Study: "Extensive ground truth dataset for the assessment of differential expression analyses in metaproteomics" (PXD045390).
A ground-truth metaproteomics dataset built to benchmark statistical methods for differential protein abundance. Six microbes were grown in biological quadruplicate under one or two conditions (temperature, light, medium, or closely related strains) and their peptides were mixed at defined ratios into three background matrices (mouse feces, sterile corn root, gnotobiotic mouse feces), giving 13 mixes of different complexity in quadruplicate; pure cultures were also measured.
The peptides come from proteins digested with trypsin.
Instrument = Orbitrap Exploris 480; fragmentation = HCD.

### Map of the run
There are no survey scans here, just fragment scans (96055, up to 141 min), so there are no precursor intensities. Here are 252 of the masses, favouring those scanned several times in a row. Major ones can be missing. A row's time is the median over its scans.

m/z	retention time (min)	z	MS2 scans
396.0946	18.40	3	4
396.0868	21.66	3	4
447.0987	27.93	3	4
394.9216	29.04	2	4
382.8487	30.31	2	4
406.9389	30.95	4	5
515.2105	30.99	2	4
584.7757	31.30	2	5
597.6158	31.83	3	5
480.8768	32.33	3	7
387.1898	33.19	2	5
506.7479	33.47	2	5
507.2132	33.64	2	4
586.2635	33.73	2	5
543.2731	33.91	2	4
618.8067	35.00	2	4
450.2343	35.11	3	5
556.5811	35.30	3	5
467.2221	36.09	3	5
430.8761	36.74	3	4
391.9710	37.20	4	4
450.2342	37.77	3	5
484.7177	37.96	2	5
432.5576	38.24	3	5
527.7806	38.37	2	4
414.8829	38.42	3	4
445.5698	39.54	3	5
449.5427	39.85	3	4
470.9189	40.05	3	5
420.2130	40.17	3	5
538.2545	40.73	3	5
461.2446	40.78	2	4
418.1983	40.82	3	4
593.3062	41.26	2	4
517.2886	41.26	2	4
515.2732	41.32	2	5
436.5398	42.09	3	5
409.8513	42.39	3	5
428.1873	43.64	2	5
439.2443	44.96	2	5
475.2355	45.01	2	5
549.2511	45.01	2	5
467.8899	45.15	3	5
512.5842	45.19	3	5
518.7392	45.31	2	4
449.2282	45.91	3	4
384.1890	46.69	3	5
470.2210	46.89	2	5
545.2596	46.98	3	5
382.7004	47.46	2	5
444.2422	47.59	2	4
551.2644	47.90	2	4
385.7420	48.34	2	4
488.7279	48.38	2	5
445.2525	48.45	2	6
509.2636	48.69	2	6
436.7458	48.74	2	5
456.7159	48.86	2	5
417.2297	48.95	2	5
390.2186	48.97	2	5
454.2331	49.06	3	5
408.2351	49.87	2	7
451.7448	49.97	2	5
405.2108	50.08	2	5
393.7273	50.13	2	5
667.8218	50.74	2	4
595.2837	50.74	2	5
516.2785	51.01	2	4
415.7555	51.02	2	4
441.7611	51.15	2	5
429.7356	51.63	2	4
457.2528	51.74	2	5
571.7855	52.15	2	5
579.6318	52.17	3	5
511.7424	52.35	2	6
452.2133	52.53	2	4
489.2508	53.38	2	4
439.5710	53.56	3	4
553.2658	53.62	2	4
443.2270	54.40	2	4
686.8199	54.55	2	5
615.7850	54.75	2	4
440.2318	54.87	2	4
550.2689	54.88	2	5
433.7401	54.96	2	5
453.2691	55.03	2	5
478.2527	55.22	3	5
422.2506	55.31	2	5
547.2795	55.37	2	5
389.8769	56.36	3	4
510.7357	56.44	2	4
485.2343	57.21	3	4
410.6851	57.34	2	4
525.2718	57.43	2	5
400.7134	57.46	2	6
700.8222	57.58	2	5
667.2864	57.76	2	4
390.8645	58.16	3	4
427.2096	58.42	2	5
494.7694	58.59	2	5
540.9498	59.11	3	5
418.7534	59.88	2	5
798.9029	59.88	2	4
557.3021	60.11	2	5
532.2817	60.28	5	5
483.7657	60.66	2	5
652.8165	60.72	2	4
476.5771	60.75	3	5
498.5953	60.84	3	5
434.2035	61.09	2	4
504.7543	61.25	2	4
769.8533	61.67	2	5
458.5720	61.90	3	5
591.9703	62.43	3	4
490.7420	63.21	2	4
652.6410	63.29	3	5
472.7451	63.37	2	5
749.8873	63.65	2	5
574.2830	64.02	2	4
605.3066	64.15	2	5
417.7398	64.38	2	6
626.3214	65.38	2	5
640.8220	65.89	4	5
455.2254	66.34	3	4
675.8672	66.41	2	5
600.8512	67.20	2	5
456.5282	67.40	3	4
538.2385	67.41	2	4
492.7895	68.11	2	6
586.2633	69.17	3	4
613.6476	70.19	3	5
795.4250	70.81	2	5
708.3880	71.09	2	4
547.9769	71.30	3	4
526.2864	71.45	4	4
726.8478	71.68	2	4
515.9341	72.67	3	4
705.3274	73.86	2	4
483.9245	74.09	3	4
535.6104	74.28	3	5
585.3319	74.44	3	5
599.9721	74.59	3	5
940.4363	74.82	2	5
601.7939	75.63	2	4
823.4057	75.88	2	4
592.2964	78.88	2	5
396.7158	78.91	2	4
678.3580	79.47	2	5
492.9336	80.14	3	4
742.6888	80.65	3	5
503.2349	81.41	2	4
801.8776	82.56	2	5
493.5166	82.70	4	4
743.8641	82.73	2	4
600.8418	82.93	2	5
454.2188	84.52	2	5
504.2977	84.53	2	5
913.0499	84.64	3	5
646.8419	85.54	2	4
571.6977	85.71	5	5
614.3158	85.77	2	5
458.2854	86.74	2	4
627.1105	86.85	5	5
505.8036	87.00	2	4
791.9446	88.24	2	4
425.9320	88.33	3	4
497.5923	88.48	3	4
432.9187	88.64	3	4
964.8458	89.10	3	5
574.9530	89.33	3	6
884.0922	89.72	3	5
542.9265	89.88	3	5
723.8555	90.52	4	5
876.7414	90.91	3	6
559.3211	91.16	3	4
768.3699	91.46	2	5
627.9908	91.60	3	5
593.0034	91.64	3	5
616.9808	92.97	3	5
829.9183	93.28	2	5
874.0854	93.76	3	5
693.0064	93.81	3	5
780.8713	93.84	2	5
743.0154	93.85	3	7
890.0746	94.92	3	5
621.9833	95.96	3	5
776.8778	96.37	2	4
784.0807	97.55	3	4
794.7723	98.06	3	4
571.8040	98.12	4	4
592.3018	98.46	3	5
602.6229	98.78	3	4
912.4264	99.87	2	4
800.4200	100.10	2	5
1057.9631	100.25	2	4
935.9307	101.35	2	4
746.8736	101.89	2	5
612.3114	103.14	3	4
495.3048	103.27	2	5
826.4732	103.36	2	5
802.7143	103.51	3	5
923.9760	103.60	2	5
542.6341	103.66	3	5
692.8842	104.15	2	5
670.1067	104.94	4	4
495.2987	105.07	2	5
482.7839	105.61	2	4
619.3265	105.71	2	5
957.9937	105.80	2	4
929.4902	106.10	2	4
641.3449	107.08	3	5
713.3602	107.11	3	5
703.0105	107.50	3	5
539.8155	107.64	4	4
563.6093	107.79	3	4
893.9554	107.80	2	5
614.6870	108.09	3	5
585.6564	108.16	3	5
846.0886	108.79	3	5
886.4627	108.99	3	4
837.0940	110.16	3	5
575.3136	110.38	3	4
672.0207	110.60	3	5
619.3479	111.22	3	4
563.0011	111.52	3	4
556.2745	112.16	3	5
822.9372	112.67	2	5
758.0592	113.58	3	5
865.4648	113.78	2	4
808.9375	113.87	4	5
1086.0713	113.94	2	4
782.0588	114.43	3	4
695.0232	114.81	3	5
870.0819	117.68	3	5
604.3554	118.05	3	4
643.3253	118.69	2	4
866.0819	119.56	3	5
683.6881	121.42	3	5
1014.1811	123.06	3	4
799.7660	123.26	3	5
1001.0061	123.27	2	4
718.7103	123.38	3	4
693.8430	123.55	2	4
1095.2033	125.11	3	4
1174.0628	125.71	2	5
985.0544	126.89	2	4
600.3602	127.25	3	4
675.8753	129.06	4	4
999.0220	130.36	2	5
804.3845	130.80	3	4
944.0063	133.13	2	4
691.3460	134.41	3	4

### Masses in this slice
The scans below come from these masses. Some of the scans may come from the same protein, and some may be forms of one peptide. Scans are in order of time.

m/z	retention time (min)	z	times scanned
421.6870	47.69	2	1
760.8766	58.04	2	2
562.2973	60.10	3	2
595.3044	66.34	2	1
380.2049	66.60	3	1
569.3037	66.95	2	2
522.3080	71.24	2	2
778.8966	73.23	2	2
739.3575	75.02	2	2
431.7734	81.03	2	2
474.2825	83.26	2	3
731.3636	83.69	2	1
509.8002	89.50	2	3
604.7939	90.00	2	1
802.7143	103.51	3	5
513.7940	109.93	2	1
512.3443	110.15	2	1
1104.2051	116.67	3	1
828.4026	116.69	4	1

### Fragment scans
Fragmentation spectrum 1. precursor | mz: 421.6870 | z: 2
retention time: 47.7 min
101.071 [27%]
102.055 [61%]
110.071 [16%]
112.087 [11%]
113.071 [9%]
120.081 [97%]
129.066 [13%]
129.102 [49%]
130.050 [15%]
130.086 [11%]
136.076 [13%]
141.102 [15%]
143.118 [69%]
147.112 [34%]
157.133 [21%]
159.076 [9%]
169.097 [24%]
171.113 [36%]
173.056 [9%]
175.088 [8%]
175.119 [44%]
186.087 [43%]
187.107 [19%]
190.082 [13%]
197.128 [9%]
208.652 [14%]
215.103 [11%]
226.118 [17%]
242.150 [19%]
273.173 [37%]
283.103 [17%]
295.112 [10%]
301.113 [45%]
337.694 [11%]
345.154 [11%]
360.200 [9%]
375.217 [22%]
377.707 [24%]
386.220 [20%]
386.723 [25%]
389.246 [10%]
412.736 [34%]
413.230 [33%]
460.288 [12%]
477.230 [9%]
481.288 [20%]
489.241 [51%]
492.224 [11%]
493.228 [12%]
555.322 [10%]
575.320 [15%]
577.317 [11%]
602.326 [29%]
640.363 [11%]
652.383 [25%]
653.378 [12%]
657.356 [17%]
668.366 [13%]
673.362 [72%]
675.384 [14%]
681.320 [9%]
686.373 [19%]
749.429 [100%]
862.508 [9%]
Peptide call: no confident match

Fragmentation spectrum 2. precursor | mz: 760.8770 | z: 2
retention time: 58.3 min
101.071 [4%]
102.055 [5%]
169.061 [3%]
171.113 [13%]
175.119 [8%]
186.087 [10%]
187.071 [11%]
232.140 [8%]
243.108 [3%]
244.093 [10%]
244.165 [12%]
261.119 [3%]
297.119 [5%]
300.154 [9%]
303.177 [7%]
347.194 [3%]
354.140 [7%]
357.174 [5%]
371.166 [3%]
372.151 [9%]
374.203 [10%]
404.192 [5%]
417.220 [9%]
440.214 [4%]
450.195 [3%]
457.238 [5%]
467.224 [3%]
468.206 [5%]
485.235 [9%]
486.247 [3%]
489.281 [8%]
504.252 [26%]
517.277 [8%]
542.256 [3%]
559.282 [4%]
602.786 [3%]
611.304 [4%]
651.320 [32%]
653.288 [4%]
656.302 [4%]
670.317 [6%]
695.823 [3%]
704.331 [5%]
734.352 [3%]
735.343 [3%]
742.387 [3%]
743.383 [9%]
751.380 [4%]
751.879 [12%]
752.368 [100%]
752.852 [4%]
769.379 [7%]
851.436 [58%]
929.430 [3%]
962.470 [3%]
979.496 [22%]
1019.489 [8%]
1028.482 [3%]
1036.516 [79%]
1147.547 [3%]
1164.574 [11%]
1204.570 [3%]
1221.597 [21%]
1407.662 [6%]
Peptide call: IGEGQGQVTFSNAGR
Chance of being right: 0.99
From: 2-dehydro-3-deoxyphosphooctonate aldolase (kdsA, Q1MH37, Rhizobium johnstonii)
Ions assigned:
| m/z | ion |
|---|---|
| 175.119 | y1 +R |
| 232.140 | y2 +G |
| 303.177 | y3 +A |
| 417.220 | y4 +N |
| 504.252 | y5 +S |
| 651.320 | y6 +F |
| 752.368 | y7 +T |
| 851.436 | y8 +V |
| 979.496 | y9 +Q |
| 1036.516 | y10 +G |
| 1164.574 | y11 +Q |
| 1221.597 | y12 +G |
| 611.304 | y12^2 |
| 1407.662 | y14 +GE |
| 704.331 | y14^2 |
| 171.113 | b2 +IG |
| 300.154 | b3 +E |
| 357.174 | b4 +G |
| 485.235 | b5 +Q |
| 542.256 | b6 +G |
| 670.317 | b7 +Q |
| 769.379 | b8 +V |
| 734.352 | y7-H2O |
| 735.343 | y7-NH3 |
| 962.470 | y9-NH3 |
| 1019.489 | y10-NH3 |
| 1147.547 | y11-NH3 |
| 1204.570 | y12-NH3 |
| 602.786 | y12-NH3^2 |
| 695.823 | y14-NH3^2 |
| 467.224 | b5-H2O |
| 468.206 | b5-NH3 |
| 653.288 | b7-NH3 |
| 751.380 | b8-H2O |
| 457.238 | a5 |
| 169.061 | int. GE-H2O |
| 186.087 | int. GQ |
| 187.071 | int. GE |
| 243.108 | int. GQG |
| 244.093 | int. GEG |
| 371.166 | int. GQGQ |
| 372.151 | int. GEGQ |
| 450.195 | int. TFSN |
| 101.071 | Imm-Q |
| 102.055 | Imm-E |

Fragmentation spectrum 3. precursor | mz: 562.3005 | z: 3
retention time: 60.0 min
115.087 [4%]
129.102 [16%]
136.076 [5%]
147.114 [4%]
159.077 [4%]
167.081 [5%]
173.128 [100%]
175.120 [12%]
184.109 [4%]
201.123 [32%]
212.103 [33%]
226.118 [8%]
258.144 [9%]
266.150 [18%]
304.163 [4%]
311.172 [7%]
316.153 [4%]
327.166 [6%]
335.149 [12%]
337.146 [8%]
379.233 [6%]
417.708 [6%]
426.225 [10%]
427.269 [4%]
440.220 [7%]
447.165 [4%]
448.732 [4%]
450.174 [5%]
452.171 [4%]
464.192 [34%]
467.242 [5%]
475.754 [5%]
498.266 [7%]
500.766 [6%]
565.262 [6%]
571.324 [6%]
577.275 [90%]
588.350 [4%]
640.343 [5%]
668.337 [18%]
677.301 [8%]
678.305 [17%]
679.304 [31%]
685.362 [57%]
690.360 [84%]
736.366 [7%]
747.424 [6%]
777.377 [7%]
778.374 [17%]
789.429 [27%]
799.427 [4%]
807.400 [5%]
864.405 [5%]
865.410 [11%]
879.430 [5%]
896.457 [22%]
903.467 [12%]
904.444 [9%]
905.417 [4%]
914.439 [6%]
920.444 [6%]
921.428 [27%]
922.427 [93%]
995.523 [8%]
Peptide call: KLNASGNPNVLLC[+57.0215]ER
Chance of being right: 0.99
From: 2-dehydro-3-deoxyphosphooctonate aldolase (kdsA, Q1MH37, Rhizobium johnstonii)
Ions assigned:
| m/z | ion |
|---|---|
| 175.120 | y1 +R |
| 304.163 | y2 +E |
| 464.192 | y3 +C[+57.0215] |
| 577.275 | y4 +L |
| 690.360 | y5 +L |
| 789.429 | y6 +V |
| 903.467 | y7 +N |
| 500.766 | y8^2 +P |
| 427.269 | b4 |
| 571.324 | b6 +SG |
| 685.362 | b7 +N |
| 896.457 | b9 +PN |
| 448.732 | b9^2 |
| 995.523 | b10 +V |
| 498.266 | b10^2 |
| 447.165 | y3-NH3 |
| 668.337 | b7-NH3 |
| 879.430 | b9-NH3 |
| 440.220 | b9-NH3^2 |
| 159.077 | int. AS |
| 184.109 | int. NP-CO |
| 212.103 | int. NP |
| 311.172 | int. PNV |

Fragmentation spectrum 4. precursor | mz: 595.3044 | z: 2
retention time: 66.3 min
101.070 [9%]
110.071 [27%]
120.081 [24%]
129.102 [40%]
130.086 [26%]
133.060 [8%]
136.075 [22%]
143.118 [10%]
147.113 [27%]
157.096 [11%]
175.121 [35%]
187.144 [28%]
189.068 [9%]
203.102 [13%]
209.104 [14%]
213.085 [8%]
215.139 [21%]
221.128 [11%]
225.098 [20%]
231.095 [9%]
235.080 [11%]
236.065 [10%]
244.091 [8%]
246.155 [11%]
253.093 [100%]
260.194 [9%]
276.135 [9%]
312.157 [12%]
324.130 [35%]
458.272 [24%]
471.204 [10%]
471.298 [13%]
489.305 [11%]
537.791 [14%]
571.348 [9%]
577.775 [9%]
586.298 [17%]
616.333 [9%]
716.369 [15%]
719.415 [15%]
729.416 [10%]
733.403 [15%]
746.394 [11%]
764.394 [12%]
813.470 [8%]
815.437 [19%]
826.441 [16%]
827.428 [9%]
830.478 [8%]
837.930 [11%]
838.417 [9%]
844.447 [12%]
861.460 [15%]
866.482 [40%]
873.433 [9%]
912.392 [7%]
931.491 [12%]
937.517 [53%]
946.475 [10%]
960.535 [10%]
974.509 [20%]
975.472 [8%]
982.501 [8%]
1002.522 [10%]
Peptide call: DHAFMVAGTLK
Chance of being right: 0.99
From: 2-dehydro-3-deoxyphosphooctonate aldolase (kdsA, Q1MH37, Rhizobium johnstonii)
Ions assigned:
| m/z | ion |
|---|---|
| 147.113 | y1 +K |
| 260.194 | y2 +L |
| 489.305 | y5 +AGT |
| 719.415 | y7 +MV |
| 866.482 | y8 +F |
| 937.517 | y9 +A |
| 537.791 | y10^2 +H |
| 253.093 | b2 +DH |
| 324.130 | b3 +A |
| 471.204 | b4 +F |
| 129.102 | y1-H2O |
| 130.086 | y1-NH3 |
| 471.298 | y5-H2O |
| 571.348 | y6-NH3 |
| 235.080 | b2-H2O |
| 912.392 | b9-H2O |
| 225.098 | a2 |
| 586.298 | p-H2O^2 |
| 187.144 | int. TL-CO |
| 209.104 | int. HA |
| 215.139 | int. TL |
| 110.071 | Imm-H |
| 120.081 | Imm-F |

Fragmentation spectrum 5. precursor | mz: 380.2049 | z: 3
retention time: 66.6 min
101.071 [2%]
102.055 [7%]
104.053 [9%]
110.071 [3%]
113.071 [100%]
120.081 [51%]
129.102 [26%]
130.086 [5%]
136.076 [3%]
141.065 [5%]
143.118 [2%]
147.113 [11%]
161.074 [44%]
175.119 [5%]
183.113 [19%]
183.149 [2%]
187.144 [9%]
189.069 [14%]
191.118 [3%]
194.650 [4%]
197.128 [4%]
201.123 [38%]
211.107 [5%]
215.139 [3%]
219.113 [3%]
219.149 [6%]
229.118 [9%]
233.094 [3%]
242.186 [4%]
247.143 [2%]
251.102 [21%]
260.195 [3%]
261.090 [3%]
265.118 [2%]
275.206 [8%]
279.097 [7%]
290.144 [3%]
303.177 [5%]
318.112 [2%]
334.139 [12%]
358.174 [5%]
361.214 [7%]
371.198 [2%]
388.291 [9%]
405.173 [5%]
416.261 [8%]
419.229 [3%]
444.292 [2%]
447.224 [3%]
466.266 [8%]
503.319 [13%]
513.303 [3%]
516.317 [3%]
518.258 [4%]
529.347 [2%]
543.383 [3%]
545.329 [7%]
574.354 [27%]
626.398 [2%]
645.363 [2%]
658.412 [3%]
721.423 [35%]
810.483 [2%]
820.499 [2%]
Peptide call: GMEVFADLKK at M+1
Chance of being right: 0.99
From: 2-dehydro-3-deoxyphosphooctonate aldolase (kdsA, Q1MH37, Rhizobium johnstonii)
Ions assigned:
| m/z | ion |
|---|---|
| 147.113 | y1 +K |
| 275.206 | y2 +K |
| 388.291 | y3 +L |
| 194.650 | y3^2 |
| 503.319 | y4 +D |
| 574.354 | y5 +A |
| 721.423 | y6 +F |
| 361.214 | y6^2 |
| 820.499 | y7 +V |
| 189.069 | b2 +GM |
| 318.112 | b3 +E |
| 129.102 | y1-H2O |
| 130.086 | y1-NH3 |
| 466.266 | y8-H2O^2 |
| 161.074 | a2 |
| 334.139 | int. FAD |
| 447.224 | int. EVFA |
| 102.055 | Imm-E |
| 104.053 | Imm-M |
| 120.081 | Imm-F |

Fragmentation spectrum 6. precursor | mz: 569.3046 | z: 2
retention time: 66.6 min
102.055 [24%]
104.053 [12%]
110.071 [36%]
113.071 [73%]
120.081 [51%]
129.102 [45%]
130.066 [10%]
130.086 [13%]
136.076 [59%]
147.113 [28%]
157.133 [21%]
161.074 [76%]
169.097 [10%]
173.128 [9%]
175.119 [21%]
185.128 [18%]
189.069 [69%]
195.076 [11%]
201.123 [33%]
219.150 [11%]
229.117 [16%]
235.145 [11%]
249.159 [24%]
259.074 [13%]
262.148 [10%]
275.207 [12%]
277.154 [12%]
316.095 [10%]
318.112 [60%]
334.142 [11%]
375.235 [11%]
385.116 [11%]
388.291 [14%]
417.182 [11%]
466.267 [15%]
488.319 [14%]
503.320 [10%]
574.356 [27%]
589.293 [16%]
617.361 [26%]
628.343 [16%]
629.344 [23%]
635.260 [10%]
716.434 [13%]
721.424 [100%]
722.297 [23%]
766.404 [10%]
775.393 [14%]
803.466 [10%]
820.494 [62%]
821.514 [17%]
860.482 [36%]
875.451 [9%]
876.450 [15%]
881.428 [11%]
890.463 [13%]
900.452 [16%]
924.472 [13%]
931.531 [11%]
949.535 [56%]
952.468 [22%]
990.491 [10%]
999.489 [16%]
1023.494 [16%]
Peptide call: GMEVFADLKK
Chance of being right: 0.99
From: 2-dehydro-3-deoxyphosphooctonate aldolase (kdsA, Q1MH37, Rhizobium johnstonii)
Ions assigned:
| m/z | ion |
|---|---|
| 147.113 | y1 +K |
| 275.207 | y2 +K |
| 388.291 | y3 +L |
| 503.320 | y4 +D |
| 574.356 | y5 +A |
| 721.424 | y6 +F |
| 820.494 | y7 +V |
| 949.535 | y8 +E |
| 189.069 | b2 +GM |
| 318.112 | b3 +E |
| 417.182 | b4 +V |
| 129.102 | y1-H2O |
| 130.086 | y1-NH3 |
| 803.466 | y7-NH3 |
| 931.531 | y8-H2O |
| 466.267 | y8-H2O^2 |
| 161.074 | a2 |
| 201.123 | int. EV-CO |
| 229.117 | int. EV |
| 334.142 | int. FAD |
| 102.055 | Imm-E |
| 104.053 | Imm-M |
| 120.081 | Imm-F |

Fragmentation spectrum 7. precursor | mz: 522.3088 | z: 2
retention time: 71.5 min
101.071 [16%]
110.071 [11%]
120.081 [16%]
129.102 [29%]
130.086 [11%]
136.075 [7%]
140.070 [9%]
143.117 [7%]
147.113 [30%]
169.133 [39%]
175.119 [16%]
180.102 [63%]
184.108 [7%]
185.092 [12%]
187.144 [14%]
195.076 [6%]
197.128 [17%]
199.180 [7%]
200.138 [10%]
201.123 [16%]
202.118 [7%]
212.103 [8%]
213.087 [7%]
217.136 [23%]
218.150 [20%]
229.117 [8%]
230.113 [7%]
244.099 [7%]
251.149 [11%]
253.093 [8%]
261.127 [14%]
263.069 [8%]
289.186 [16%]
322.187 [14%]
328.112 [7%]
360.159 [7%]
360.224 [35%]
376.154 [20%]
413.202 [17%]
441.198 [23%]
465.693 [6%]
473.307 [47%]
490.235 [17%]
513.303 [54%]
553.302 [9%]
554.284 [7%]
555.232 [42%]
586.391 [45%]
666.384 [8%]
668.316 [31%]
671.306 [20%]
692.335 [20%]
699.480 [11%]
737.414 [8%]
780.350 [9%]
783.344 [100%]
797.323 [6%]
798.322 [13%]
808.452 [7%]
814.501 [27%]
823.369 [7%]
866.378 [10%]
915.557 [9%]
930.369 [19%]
Peptide call: QTDLLIAAAK
Chance of being right: 0.99
From: 2-dehydro-3-deoxyphosphooctonate aldolase (kdsA, Q1MH37, Rhizobium johnstonii)
Ions assigned:
| m/z | ion |
|---|---|
| 147.113 | y1 +K |
| 218.150 | y2 +A |
| 289.186 | y3 +A |
| 360.224 | y4 +A |
| 473.307 | y5 +I |
| 586.391 | y6 +L |
| 699.480 | y7 +L |
| 814.501 | y8 +D |
| 915.557 | y9 +T |
| 230.113 | b2 +QT |
| 129.102 | y1-H2O |
| 130.086 | y1-NH3 |
| 200.138 | y2-H2O |
| 201.123 | y2-NH3 |
| 212.103 | b2-H2O |
| 213.087 | b2-NH3 |
| 328.112 | b3-NH3 |
| 441.198 | b4-NH3 |
| 553.302 | b5-H2O |
| 554.284 | b5-NH3 |
| 666.384 | b6-H2O |
| 737.414 | b7-H2O |
| 808.452 | b8-H2O |
| 101.071 | a1 |
| 202.118 | a2 |
| 513.303 | p-H2O^2 |
Likely also present: LM[+15.9949]DIGC[+57.0215]YR (2+, m/z 522.23): y1 175.119, b2 261.127, b3 376.154, y4 555.232, y5 668.316, y6 783.344

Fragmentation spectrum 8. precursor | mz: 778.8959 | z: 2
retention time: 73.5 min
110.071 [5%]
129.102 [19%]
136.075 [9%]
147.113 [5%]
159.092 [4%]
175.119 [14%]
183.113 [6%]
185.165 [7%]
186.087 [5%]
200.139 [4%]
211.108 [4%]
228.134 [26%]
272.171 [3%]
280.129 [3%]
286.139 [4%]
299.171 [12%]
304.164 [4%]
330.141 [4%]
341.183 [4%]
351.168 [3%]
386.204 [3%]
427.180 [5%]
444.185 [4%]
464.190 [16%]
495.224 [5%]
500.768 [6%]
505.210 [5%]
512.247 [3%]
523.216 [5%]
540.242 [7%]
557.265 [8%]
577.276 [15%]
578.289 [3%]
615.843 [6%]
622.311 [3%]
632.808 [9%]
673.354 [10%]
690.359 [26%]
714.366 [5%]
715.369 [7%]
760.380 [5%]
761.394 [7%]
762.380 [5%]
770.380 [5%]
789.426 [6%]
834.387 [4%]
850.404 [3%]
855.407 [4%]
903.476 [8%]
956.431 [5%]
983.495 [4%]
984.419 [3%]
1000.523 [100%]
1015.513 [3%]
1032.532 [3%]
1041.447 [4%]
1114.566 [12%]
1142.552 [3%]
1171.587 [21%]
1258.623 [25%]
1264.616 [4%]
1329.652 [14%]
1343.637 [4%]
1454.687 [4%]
Against scan 3, this peptide measures about 128.10 Da lighter. Recurring here: scan 3's y1, y2, y3, y4, y5, y6, y7 and y8^2. Moved by the same mass: scan 3's b4 to 299.171 (b3 here), b7 to 557.265 (b6 here).
Peptide call: LNASGNPNVLLC[+57.0215]ER
Chance of being right: 0.99
From: 2-dehydro-3-deoxyphosphooctonate aldolase (kdsA, Q1MH37, Rhizobium johnstonii)
Ions assigned:
| m/z | ion |
|---|---|
| 175.119 | y1 +R |
| 304.164 | y2 +E |
| 464.190 | y3 +C[+57.0215] |
| 577.276 | y4 +L |
| 690.359 | y5 +L |
| 789.426 | y6 +V |
| 903.476 | y7 +N |
| 1000.523 | y8 +P |
| 500.768 | y8^2 |
| 1114.566 | y9 +N |
| 1171.587 | y10 +G |
| 1258.623 | y11 +S |
| 1329.652 | y12 +A |
| 228.134 | b2 +LN |
| 299.171 | b3 +A |
| 386.204 | b4 +S |
| 557.265 | b6 +GN |
| 983.495 | y8-NH3 |
| 211.108 | b2-NH3 |
| 540.242 | b6-NH3 |
| 850.404 | b9-NH3 |
| 200.139 | a2 |
| 770.380 | p-NH3^2 |
| 186.087 | int. NA |
| 330.141 | int. NASG |

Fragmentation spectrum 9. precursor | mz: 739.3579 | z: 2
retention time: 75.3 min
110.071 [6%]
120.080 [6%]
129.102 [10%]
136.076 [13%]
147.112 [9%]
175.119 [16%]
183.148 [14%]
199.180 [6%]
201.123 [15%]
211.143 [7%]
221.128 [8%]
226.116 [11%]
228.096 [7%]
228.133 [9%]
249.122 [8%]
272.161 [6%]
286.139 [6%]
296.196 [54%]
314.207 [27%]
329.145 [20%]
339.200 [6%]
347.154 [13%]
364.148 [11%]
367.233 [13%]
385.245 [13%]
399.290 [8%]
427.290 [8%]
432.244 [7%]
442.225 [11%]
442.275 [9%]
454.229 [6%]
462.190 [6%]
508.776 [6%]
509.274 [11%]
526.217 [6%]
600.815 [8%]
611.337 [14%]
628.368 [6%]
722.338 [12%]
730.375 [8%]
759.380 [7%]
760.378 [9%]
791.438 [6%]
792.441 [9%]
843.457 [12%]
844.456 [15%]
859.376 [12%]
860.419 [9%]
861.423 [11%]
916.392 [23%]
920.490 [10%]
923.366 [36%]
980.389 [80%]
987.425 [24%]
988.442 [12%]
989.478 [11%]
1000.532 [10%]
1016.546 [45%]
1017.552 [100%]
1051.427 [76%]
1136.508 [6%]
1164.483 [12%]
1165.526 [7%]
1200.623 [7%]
Peptide call: LSLIAGPC[+57.0215]QM[+15.9949]ESR
Chance of being right: 0.99
From: 2-dehydro-3-deoxyphosphooctonate aldolase (kdsA, Q1MH37, Rhizobium johnstonii)
Ions assigned:
| m/z | ion |
|---|---|
| 175.119 | y1 +R |
| 923.366 | y7 |
| 462.190 | y7^2 |
| 980.389 | y8 +G |
| 1051.427 | y9 +A |
| 526.217 | y9^2 |
| 201.123 | b2 +LS |
| 314.207 | b3 +L |
| 427.290 | b4 +I |
| 859.376 | y7-CH4SO |
| 916.392 | y8-CH4SO |
| 987.425 | y9-CH4SO |
| 296.196 | b3-H2O |
| 226.116 | int. AGP |
| 339.200 | int. IAGP |
| 385.245 | int. SLIA |

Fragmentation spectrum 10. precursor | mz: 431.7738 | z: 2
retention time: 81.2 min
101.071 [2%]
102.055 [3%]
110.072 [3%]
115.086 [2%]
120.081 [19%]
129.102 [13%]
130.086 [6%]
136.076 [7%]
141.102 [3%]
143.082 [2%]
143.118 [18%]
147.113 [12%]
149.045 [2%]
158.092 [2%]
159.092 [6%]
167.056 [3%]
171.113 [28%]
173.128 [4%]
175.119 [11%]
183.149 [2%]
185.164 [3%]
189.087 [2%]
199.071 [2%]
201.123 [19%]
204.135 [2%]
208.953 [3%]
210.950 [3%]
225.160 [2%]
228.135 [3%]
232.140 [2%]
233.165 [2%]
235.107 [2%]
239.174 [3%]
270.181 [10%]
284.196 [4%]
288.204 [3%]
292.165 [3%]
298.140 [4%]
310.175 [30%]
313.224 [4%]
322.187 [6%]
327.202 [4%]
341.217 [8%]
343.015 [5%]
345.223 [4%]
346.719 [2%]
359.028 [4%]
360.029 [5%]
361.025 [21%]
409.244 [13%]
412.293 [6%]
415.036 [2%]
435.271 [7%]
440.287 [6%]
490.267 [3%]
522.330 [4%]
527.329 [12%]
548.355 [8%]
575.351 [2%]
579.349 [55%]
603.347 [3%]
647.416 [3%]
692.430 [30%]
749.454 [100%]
Peptide call: LGIGLVYK
Chance of being right: 0.99
From: 2-dehydro-3-deoxyphosphooctonate aldolase (kdsA, Q1MH37, Rhizobium johnstonii)
Ions assigned:
| m/z | ion |
|---|---|
| 147.113 | y1 +K |
| 310.175 | y2 +Y |
| 409.244 | y3 +V |
| 522.330 | y4 +L |
| 579.349 | y5 +G |
| 692.430 | y6 +I |
| 346.719 | y6^2 |
| 749.454 | y7 +G |
| 171.113 | b2 +LG |
| 284.196 | b3 +I |
| 341.217 | b4 +G |
| 129.102 | y1-H2O |
| 130.086 | y1-NH3 |
| 292.165 | y2-H2O |
| 143.118 | a2 |
| 313.224 | a4 |
| 228.135 | int. GIG |
| 270.181 | int. GLV |
| 136.076 | Imm-Y |

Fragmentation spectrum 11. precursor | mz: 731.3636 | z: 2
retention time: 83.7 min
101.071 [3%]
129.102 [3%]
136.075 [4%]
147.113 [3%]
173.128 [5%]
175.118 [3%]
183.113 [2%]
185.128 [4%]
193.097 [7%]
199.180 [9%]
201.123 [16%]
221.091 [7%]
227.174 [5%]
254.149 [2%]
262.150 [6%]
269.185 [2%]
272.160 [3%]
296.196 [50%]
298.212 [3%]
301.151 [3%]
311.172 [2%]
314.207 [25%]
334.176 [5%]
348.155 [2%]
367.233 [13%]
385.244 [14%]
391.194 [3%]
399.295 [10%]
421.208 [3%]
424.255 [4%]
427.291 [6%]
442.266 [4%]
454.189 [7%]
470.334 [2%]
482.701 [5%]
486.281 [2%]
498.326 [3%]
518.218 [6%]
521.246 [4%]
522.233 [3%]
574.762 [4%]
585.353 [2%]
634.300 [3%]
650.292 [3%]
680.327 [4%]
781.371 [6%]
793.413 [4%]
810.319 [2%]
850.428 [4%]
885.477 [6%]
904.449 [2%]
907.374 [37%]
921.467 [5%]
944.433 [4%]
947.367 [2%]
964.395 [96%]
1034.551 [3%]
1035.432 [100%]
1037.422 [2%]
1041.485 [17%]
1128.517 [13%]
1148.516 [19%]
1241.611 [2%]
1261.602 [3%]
Relative to scan 9, this peptide measures about 15.99 Da lighter. The peaks in common include scan 9's b2, b3, b4 and y1. Moved by the same mass, divided by the ion's charge: that scan's y7 to 907.374, y7^2 to 454.189, y8 to 964.395, y9 to 1035.432, y9^2 to 518.218.
Peptide call: LSLIAGPC[+57.0215]QMESR
Chance of being right: 0.99
From: 2-dehydro-3-deoxyphosphooctonate aldolase (kdsA, Q1MH37, Rhizobium johnstonii)
Ions assigned:
| m/z | ion |
|---|---|
| 175.118 | y1 +R |
| 262.150 | y2 +S |
| 391.194 | y3 +E |
| 522.233 | y4 +M |
| 650.292 | y5 +Q |
| 810.319 | y6 +C[+57.0215] |
| 907.374 | y7 +P |
| 454.189 | y7^2 |
| 964.395 | y8 +G |
| 482.701 | y8^2 |
| 1035.432 | y9 +A |
| 518.218 | y9^2 |
| 1148.516 | y10 +I |
| 574.762 | y10^2 |
| 1261.602 | y11 +L |
| 201.123 | b2 +LS |
| 314.207 | b3 +L |
| 427.291 | b4 +I |
| 498.326 | b5 +A |
| 947.367 | y8-NH3 |
| 183.113 | b2-H2O |
| 296.196 | b3-H2O |
| 173.128 | a2 |
| 399.295 | a4 |
| 470.334 | a5 |
| 185.128 | int. IA |
| 199.180 | int. LI-CO |
| 227.174 | int. LI |
| 298.212 | int. LIA |
| 385.244 | int. SLIA |
| 101.071 | Imm-Q |
Likely also present: GYISPYFATDAEK (2+, m/z 731.35): y1 147.113, b2 221.091, b3 334.176, b4 421.208, y6 634.300, y7 781.371, y8 944.433, y9 1041.485, y10 1128.517

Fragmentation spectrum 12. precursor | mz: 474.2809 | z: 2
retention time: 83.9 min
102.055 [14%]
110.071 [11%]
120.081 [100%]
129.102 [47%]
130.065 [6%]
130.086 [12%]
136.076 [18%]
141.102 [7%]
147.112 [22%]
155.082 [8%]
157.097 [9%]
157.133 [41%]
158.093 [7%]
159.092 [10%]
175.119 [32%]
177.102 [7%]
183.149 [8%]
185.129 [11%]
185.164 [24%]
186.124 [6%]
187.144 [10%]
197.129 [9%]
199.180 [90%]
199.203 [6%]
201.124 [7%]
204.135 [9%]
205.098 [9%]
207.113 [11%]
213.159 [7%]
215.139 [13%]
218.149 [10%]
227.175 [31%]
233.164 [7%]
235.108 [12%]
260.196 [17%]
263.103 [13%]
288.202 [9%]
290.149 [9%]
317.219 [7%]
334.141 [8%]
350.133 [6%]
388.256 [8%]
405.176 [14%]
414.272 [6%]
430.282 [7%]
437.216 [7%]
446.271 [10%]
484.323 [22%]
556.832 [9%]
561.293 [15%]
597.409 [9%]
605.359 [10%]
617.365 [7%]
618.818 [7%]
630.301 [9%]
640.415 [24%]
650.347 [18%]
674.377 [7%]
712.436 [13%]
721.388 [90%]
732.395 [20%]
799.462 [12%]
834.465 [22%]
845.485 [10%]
Peptide call: LLAFDAVAK
Chance of being right: 0.99
From: 2-dehydro-3-deoxyphosphooctonate aldolase (kdsA, Q1MH37, Rhizobium johnstonii)
Ions assigned:
| m/z | ion |
|---|---|
| 147.112 | y1 +K |
| 218.149 | y2 +A |
| 317.219 | y3 +V |
| 388.256 | y4 +A |
| 650.347 | y6 +FD |
| 721.388 | y7 +A |
| 834.465 | y8 +L |
| 227.175 | b2 +LL |
| 129.102 | y1-H2O |
| 130.086 | y1-NH3 |
| 201.124 | y2-NH3 |
| 199.180 | a2 |
| 334.141 | int. AFD |
| 405.176 | int. AFDA |
| 120.081 | Imm-F |

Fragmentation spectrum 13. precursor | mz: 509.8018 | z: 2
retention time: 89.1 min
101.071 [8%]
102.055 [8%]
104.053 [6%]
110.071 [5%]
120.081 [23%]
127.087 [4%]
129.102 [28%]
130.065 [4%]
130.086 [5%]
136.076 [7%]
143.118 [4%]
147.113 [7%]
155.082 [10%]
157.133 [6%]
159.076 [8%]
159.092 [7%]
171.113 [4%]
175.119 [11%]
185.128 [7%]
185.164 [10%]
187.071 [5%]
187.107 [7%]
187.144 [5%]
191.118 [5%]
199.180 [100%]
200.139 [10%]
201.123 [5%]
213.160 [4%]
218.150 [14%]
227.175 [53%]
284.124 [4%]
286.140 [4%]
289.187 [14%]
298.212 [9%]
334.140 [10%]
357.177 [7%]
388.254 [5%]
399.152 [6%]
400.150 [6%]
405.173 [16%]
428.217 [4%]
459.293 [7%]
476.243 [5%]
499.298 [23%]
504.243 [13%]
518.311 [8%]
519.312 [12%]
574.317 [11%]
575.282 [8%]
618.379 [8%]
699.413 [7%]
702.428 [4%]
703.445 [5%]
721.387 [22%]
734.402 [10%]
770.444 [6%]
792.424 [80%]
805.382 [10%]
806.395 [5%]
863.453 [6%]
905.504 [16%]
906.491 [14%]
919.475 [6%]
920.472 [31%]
Against scan 12, the neutral mass is about 71.04 Da heavier. Shared peaks include scan 12's b2. Moved by the same mass: that scan's y1 to 218.150 (y2 here), y2 to 289.187 (y3 here), y3 to 388.254 (y4 here), y4 to 459.293 (y5 here), y6 to 721.387 (y7 here).
Peptide call: LLAFDAVAKA
Chance of being right: 0.99
From: 2-dehydro-3-deoxyphosphooctonate aldolase (kdsA, Q1MH37, Rhizobium johnstonii)
Ions assigned:
| m/z | ion |
|---|---|
| 218.150 | y2 +KA |
| 289.187 | y3 +A |
| 388.254 | y4 +V |
| 459.293 | y5 +A |
| 574.317 | y6 +D |
| 721.387 | y7 +F |
| 792.424 | y8 +A |
| 905.504 | y9 +L |
| 227.175 | b2 +LL |
| 298.212 | b3 +A |
| 200.139 | y2-H2O |
| 201.123 | y2-NH3 |
| 199.180 | a2 |
| 143.118 | int. AV-CO |
| 157.133 | int. LA-CO |
| 159.076 | int. DA-CO |
| 171.113 | int. AV |
| 185.128 | int. LA |
| 187.071 | int. DA |
| 286.140 | int. DAV |
| 334.140 | int. AFD |
| 357.177 | int. DAVA |
| 405.173 | int. AFDA |
| 120.081 | Imm-F |

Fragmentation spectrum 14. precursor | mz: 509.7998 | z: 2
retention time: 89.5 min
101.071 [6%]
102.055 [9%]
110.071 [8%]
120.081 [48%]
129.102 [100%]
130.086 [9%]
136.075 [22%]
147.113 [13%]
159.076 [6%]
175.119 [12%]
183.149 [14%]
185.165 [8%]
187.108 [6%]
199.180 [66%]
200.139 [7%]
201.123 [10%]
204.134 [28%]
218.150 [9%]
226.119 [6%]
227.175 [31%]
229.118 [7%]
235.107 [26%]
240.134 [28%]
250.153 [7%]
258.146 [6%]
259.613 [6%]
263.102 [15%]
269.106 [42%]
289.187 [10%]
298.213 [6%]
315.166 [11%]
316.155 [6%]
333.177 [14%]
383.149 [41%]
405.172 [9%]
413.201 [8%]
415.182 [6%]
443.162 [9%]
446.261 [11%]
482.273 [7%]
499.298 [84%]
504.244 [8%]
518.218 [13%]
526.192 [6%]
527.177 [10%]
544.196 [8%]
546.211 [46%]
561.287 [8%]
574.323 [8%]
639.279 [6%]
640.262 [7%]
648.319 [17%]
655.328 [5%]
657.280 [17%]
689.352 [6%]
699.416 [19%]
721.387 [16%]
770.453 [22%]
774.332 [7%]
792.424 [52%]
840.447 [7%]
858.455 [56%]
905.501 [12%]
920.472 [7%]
The same precursor as scan 13 and at about the same time. The peaks in common include scan 13's b2, b3, y2, y3, y6, y7, y8 and y9.
Peptide call: LLAFDAVAKA
Chance of being right: 0.99
From: 2-dehydro-3-deoxyphosphooctonate aldolase (kdsA, Q1MH37, Rhizobium johnstonii)
Ions assigned:
| m/z | ion |
|---|---|
| 218.150 | y2 +KA |
| 289.187 | y3 +A |
| 574.323 | y6 +DAV |
| 721.387 | y7 +F |
| 792.424 | y8 +A |
| 905.501 | y9 +L |
| 227.175 | b2 +LL |
| 298.213 | b3 +A |
| 200.139 | y2-H2O |
| 201.123 | y2-NH3 |
| 199.180 | a2 |
| 120.081 | Imm-F |
Likely also present: MHNYLDFEKPISDLEGK (4+, m/z 509.75): y1 147.113, y2 204.134, b2 269.106, y3 333.177, b3 383.149, y4 446.261, b4 546.211, y5 561.287, y6 648.319, y8 858.455

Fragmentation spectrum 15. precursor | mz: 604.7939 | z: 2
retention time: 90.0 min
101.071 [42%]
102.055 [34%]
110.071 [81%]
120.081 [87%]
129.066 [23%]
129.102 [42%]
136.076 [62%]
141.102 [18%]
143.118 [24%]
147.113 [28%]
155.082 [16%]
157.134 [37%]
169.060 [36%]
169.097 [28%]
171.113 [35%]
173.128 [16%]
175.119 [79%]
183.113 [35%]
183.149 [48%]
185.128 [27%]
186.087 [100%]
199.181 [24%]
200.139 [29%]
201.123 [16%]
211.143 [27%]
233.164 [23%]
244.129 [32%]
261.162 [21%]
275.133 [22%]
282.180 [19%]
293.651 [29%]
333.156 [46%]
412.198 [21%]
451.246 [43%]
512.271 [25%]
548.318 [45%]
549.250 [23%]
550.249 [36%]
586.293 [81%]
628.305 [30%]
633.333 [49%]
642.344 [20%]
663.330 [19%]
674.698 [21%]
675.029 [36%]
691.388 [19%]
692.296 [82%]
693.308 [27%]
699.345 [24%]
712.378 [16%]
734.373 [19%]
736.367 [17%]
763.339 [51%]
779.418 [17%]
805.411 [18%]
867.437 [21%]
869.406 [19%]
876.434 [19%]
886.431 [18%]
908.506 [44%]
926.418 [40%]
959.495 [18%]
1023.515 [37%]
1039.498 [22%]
Peptide call: GQFLAPWDM[+15.9949]K
Chance of being right: 0.98
From: 2-dehydro-3-deoxyphosphooctonate aldolase (kdsA, Q1MH37, Rhizobium johnstonii)
Ions assigned:
| m/z | ion |
|---|---|
| 147.113 | y1 +K |
| 692.296 | y5 |
| 763.339 | y6 +A |
| 876.434 | y7 +L |
| 1023.515 | y8 +F |
| 186.087 | b2 +GQ |
| 333.156 | b3 +F |
| 129.102 | y1-H2O |
| 628.305 | y5-CH4SO |
| 699.345 | y6-CH4SO |
| 959.495 | y8-CH4SO |
| 169.060 | b2-NH3 |
| 282.180 | int. LAP |
| 101.071 | Imm-Q |
| 120.081 | Imm-F |

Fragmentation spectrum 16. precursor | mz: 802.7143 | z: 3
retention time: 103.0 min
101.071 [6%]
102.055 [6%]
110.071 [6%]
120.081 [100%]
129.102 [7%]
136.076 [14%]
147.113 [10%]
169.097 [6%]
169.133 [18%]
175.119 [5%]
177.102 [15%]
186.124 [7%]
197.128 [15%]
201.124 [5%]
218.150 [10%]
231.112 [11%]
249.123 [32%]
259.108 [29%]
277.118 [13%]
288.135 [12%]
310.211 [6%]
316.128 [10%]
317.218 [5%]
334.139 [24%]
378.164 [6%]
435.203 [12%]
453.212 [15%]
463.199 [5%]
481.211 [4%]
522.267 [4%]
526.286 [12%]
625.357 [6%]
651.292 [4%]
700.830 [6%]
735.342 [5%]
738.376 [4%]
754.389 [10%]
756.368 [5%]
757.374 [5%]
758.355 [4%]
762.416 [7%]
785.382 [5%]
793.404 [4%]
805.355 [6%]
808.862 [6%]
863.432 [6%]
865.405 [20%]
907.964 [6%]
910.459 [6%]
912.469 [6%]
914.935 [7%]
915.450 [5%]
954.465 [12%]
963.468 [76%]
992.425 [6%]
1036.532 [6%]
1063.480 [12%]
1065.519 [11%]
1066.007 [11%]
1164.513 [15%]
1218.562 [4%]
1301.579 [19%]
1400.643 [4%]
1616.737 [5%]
Peptide call: EFGFPVLTDVHTAEQC[+57.0215]EEVAK
Chance of being right: 0.99
From: 2-dehydro-3-deoxyphosphooctonate aldolase (kdsA, Q1MH37, Rhizobium johnstonii)
Ions assigned:
| m/z | ion |
|---|---|
| 147.113 | y1 +K |
| 218.150 | y2 +A |
| 317.218 | y3 +V |
| 735.342 | y6 +C[+57.0215]EE |
| 992.425 | y8 +EQ |
| 1063.480 | y9 +A |
| 1164.513 | y10 +T |
| 1301.579 | y11 +H |
| 651.292 | y11^2 |
| 1400.643 | y12 +V |
| 700.830 | y12^2 |
| 758.355 | y13^2 +D |
| 1616.737 | y14 +T |
| 808.862 | y14^2 |
| 865.405 | y15^2 +L |
| 914.935 | y16^2 +V |
| 963.468 | y17^2 +P |
| 1065.519 | y19^2 +GF |
| 277.118 | b2 +EF |
| 334.139 | b3 +G |
| 481.211 | b4 +F |
| 129.102 | y1-H2O |
| 201.124 | y2-NH3 |
| 954.465 | y17-H2O^2 |
| 259.108 | b2-H2O |
| 316.128 | b3-H2O |
| 463.199 | b4-H2O |
| 102.055 | a1 |
| 249.123 | a2 |
| 453.212 | a4 |
| 169.133 | int. PV-CO |
| 197.128 | int. PV |
| 310.211 | int. PVL |
| 526.286 | int. PVLTD |
| 625.357 | int. PVLTDV |
| 101.071 | Imm-Q |
| 110.071 | Imm-H |
| 120.081 | Imm-F |

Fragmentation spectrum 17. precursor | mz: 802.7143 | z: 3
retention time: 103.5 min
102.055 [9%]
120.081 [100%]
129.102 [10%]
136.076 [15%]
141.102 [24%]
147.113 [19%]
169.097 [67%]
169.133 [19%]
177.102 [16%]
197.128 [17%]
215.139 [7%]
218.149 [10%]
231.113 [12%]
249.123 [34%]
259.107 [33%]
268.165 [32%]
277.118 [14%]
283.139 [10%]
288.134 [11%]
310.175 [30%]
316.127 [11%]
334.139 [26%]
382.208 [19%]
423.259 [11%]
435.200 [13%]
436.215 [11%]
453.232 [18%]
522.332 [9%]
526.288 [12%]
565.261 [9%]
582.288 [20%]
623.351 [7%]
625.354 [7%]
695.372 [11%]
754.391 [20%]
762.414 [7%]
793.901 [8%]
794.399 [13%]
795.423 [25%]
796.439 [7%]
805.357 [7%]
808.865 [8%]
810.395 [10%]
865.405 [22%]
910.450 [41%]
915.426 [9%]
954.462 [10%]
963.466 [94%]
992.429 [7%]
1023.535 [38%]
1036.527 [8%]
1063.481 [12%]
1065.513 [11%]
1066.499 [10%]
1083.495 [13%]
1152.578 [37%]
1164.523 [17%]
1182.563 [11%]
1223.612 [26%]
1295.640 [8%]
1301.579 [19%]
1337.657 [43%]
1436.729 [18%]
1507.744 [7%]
Same precursor as scan 16. Recurring here: that scan's y8, y9, y10, y11, y14^2, y15^2, y17^2 and y19^2.
Peptide call: EFGFPVLTDVHTAEQC[+57.0215]EEVAK
Chance of being right: 0.99
From: 2-dehydro-3-deoxyphosphooctonate aldolase (kdsA, Q1MH37, Rhizobium johnstonii)
Ions assigned:
| m/z | ion |
|---|---|
| 147.113 | y1 +K |
| 218.149 | y2 +A |
| 992.429 | y8 |
| 1063.481 | y9 +A |
| 1164.523 | y10 +T |
| 1301.579 | y11 +H |
| 808.865 | y14^2 +TDV |
| 865.405 | y15^2 +L |
| 963.466 | y17^2 +PV |
| 1065.513 | y19^2 +GF |
| 277.118 | b2 +EF |
| 334.139 | b3 +G |
| 129.102 | y1-H2O |
| 954.462 | y17-H2O^2 |
| 259.107 | b2-H2O |
| 316.127 | b3-H2O |
| 102.055 | a1 |
| 249.123 | a2 |
| 526.288 | int. PVLTD |
| 625.354 | int. PVLTDV |
| 120.081 | Imm-F |

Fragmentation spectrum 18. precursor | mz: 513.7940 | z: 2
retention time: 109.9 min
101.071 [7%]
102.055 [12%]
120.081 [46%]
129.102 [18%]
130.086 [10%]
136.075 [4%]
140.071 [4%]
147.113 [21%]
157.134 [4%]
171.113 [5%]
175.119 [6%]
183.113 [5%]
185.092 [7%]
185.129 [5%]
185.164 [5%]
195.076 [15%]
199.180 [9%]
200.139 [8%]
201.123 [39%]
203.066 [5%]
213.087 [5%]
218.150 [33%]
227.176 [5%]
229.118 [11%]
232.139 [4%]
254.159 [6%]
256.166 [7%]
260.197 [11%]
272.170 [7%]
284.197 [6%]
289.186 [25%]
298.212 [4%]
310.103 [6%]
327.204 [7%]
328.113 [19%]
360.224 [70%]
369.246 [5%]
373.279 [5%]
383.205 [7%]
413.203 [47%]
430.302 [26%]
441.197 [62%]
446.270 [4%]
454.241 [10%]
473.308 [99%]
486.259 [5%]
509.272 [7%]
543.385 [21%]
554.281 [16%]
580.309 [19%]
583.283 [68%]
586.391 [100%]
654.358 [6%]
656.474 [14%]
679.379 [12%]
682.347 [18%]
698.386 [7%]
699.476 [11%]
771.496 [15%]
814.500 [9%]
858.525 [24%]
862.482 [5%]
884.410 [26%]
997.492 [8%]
Relative to scan 7, this peptide measures about 17.03 Da lighter. Recurring here: that scan's y1, y2, y3, y4, y5, y6, y7 and y8. Moved by the same mass: that scan's b2 to 213.087.
Peptide call: [-17.0265]-QTDLLIAAAK
Chance of being right: 0.99
From: 2-dehydro-3-deoxyphosphooctonate aldolase (kdsA, Q1MH37, Rhizobium johnstonii)
Ions assigned:
| m/z | ion |
|---|---|
| 147.113 | y1 +K |
| 218.150 | y2 +A |
| 289.186 | y3 +A |
| 360.224 | y4 +A |
| 473.308 | y5 +I |
| 586.391 | y6 +L |
| 699.476 | y7 +L |
| 814.500 | y8 +D |
| 213.087 | b2 +[-17.0265]-QT |
| 328.113 | b3 +D |
| 441.197 | b4 +L |
| 554.281 | b5 +L |
| 129.102 | y1-H2O |
| 130.086 | y1-NH3 |
| 200.139 | y2-H2O |
| 201.123 | y2-NH3 |
| 195.076 | b2-H2O |
| 310.103 | b3-H2O |
| 185.092 | a2 |
| 413.203 | a4 |
| 157.134 | int. IA-CO |
| 185.129 | int. IA |
| 199.180 | int. LL-CO |
| 227.176 | int. LL |
| 229.118 | int. DL |
| 256.166 | int. IAA |
| 298.212 | int. LIA |
| 327.204 | int. IAAA |
| 369.246 | int. LIAA |
| 101.071 | Imm-Q |
Likely also present: RPEAEVSDLLGLLK (3+, m/z 513.96): b2 254.159, y2 260.197, y3 373.279, b3 383.205, y4 430.302, b4 454.241, y5 543.385, b5 583.283, y6 656.474, b6 682.347, y7 771.496, y8 858.525, b8 884.410, b9 997.492

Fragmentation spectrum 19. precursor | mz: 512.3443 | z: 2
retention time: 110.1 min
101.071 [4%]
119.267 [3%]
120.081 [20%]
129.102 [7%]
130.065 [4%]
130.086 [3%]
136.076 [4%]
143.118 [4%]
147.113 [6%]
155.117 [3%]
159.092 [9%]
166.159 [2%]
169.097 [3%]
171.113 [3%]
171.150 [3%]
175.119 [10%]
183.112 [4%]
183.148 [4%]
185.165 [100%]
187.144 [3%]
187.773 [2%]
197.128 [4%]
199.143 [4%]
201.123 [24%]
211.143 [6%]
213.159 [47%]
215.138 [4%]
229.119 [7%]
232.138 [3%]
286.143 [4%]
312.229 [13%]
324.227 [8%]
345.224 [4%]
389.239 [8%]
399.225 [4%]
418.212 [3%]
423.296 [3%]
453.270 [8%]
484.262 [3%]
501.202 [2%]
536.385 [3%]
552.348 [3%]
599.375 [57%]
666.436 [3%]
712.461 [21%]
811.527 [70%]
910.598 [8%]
Peptide call: LVVLPLLEK
Chance of being right: 0.99
From: HTH-type transcriptional regulator TtuA (RL3146, Q1MEJ4, Rhizobium johnstonii)
Ions assigned:
| m/z | ion |
|---|---|
| 147.113 | y1 +K |
| 389.239 | y3 +LE |
| 599.375 | y5 +PL |
| 712.461 | y6 +L |
| 811.527 | y7 +V |
| 910.598 | y8 +V |
| 213.159 | b2 +LV |
| 312.229 | b3 +V |
| 129.102 | y1-H2O |
| 130.086 | y1-NH3 |
| 185.165 | a2 |
| 171.150 | int. VV-CO |
| 183.148 | int. LP-CO |
| 199.143 | int. VV |
| 211.143 | int. LP |
| 324.227 | int. LPL |
| 423.296 | int. VLPL |
| 453.270 | int. PLLE |

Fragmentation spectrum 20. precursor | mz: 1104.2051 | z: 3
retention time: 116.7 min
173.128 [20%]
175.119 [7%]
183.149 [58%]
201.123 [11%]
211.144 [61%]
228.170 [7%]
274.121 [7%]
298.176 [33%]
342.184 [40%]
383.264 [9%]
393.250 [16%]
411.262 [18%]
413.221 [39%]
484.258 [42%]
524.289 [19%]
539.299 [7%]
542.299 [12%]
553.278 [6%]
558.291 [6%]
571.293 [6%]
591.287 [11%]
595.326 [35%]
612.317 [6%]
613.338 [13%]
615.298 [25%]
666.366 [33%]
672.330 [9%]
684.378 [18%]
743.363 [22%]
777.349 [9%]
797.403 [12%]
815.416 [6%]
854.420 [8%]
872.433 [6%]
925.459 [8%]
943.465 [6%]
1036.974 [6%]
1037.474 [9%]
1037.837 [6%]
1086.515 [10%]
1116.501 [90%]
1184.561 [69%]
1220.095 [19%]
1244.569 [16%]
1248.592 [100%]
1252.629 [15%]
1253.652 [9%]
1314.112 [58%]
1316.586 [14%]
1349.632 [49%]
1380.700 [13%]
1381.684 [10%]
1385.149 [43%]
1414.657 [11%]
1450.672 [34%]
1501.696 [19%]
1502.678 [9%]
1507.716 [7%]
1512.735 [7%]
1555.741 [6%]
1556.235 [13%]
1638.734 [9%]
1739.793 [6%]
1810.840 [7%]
Peptide call: SLPIMAAMGAPVVFDATHSVAQPGGQGESSGGQR
Chance of being right: 0.99
From: 2-dehydro-3-deoxyphosphooctonate aldolase (kdsA, Q1MH37, Rhizobium johnstonii)
Ions assigned:
| m/z | ion |
|---|---|
| 175.119 | y1 +R |
| 591.287 | y6 |
| 777.349 | y8 +GE |
| 1116.501 | y12 |
| 1244.569 | y13 +Q |
| 1414.657 | y15 +VA |
| 1501.696 | y16 +S |
| 1638.734 | y17 +H |
| 1739.793 | y18 +T |
| 1810.840 | y19 +A |
| 1036.974 | y21^2 +FD |
| 1086.515 | y22^2 +V |
| 1184.561 | y24^2 +PV |
| 1220.095 | y25^2 +A |
| 1248.592 | y26^2 +G |
| 1314.112 | y27^2 +M |
| 1349.632 | y28^2 +A |
| 1385.149 | y29^2 +A |
| 1450.672 | y30^2 +M |
| 1555.741 | y32^2 +PI |
| 201.123 | b2 +SL |
| 298.176 | b3 +P |
| 411.262 | b4 +I |
| 542.299 | b5 +M |
| 613.338 | b6 +A |
| 684.378 | b7 +A |
| 815.416 | b8 +M |
| 872.433 | b9 +G |
| 943.465 | b10 +A |
| 393.250 | b4-H2O |
| 524.289 | b5-H2O |
| 595.326 | b6-H2O |
| 666.366 | b7-H2O |
| 797.403 | b8-H2O |
| 854.420 | b9-H2O |
| 925.459 | b10-H2O |
| 173.128 | a2 |
| 383.264 | a4 |
| 183.149 | int. LP-CO |
| 211.144 | int. LP |
| 274.121 | int. MAA |
| 342.184 | int. PIM |
| 413.221 | int. PIMA |
| 484.258 | int. PIMAA |
| 558.291 | int. PVVFD |
| 615.298 | int. PIMAAM |
| 1037.474 | y21^2+i |
| 1556.235 | y32^2+i |

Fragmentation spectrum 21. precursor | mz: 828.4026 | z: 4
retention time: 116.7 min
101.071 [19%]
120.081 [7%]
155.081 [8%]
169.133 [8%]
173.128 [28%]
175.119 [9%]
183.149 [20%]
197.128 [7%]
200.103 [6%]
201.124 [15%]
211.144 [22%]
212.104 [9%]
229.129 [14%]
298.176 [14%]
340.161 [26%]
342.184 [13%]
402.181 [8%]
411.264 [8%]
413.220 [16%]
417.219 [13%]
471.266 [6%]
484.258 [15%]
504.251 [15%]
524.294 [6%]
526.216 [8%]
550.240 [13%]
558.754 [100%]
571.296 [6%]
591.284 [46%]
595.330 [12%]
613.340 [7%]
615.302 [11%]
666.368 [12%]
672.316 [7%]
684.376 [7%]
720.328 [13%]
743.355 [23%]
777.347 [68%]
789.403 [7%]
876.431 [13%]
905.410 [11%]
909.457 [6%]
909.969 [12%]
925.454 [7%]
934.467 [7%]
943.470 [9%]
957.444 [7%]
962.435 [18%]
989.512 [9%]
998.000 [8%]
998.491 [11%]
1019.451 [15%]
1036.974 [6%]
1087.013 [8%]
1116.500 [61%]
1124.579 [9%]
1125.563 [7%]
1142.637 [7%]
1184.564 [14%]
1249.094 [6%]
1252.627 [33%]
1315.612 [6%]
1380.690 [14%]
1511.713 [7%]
The same neutral mass as scan 20, at another charge and at about the same time. The peaks in common include scan 20's b7, b10, y1, y6, y8, y12, y21^2 and y24^2.
Peptide call: SLPIMAAMGAPVVFDATHSVAQPGGQGESSGGQR
Chance of being right: 0.99
From: 2-dehydro-3-deoxyphosphooctonate aldolase (kdsA, Q1MH37, Rhizobium johnstonii)
Ions assigned:
| m/z | ion |
|---|---|
| 175.119 | y1 +R |
| 417.219 | y4 +GGQ |
| 504.251 | y5 +S |
| 591.284 | y6 +S |
| 720.328 | y7 +E |
| 777.347 | y8 +G |
| 905.410 | y9 +Q |
| 962.435 | y10 +G |
| 1019.451 | y11 +G |
| 1116.500 | y12 +P |
| 558.754 | y12^2 |
| 1315.612 | y14 +AQ |
| 1036.974 | y21^2 |
| 1184.564 | y24^2 +PVV |
| 201.124 | b2 +SL |
| 298.176 | b3 +P |
| 411.264 | b4 +I |
| 613.340 | b6 +MA |
| 684.376 | b7 +A |
| 943.470 | b10 +MGA |
| 998.491 | b20^2 |
| 550.240 | y12-NH3^2 |
| 524.294 | b5-H2O |
| 595.330 | b6-H2O |
| 666.368 | b7-H2O |
| 925.454 | b10-H2O |
| 989.512 | b20-H2O^2 |
| 173.128 | a2 |
| 155.081 | int. PG |
| 169.133 | int. PV-CO |
| 183.149 | int. LP-CO |
| 197.128 | int. PV |
| 200.103 | int. AQ |
| 211.144 | int. LP |
| 212.104 | int. PGG |
| 340.161 | int. QPGG |
| 342.184 | int. PIM |
| 413.220 | int. PIMA |
| 484.258 | int. PIMAA |
| 615.302 | int. PIMAAM |
| 101.071 | Imm-Q |
| 120.081 | Imm-F |

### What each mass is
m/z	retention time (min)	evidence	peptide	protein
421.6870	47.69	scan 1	no label	-
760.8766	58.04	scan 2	IGEGQGQVTFSNAGR	kdsA
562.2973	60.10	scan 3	KLNASGNPNVLLC[+57.0215]ER	kdsA
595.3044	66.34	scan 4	DHAFMVAGTLK	kdsA
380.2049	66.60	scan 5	GMEVFADLKK at M+1	kdsA
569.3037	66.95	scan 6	GMEVFADLKK	kdsA
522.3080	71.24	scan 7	QTDLLIAAAK	kdsA
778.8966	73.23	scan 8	LNASGNPNVLLC[+57.0215]ER	kdsA
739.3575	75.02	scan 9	LSLIAGPC[+57.0215]QM[+15.9949]ESR	kdsA
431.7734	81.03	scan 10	LGIGLVYK	kdsA
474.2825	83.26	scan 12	LLAFDAVAK	kdsA
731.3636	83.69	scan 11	LSLIAGPC[+57.0215]QMESR	kdsA
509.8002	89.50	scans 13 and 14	LLAFDAVAKA	kdsA
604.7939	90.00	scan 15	GQFLAPWDM[+15.9949]K	kdsA
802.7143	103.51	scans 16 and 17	EFGFPVLTDVHTAEQC[+57.0215]EEVAK	kdsA
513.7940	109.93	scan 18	[-17.0265]-QTDLLIAAAK	kdsA
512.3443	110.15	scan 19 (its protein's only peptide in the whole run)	LVVLPLLEK	HTH-type transcriptional regulator TtuA (Q1MEJ4) (rests on one peptide)
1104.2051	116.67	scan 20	SLPIMAAMGAPVVFDATHSVAQPGGQGESSGGQR	kdsA
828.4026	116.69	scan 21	SLPIMAAMGAPVVFDATHSVAQPGGQGESSGGQR	kdsA

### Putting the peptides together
- Scans 2, 3, 4, 5, 6, 7, 8, 9, 10, 11, 12, 13, 14, 15, 16, 17, 18, 20 and 21: 13 peptides of 2-dehydro-3-deoxyphosphooctonate aldolase (kdsA, Q1MH37, Rhizobium johnstonii). These scans cover residues 11-49, 55-62, 84-114, 128-137, 147-156, 161-175, 190-223 and 272-281 of its 281 residues.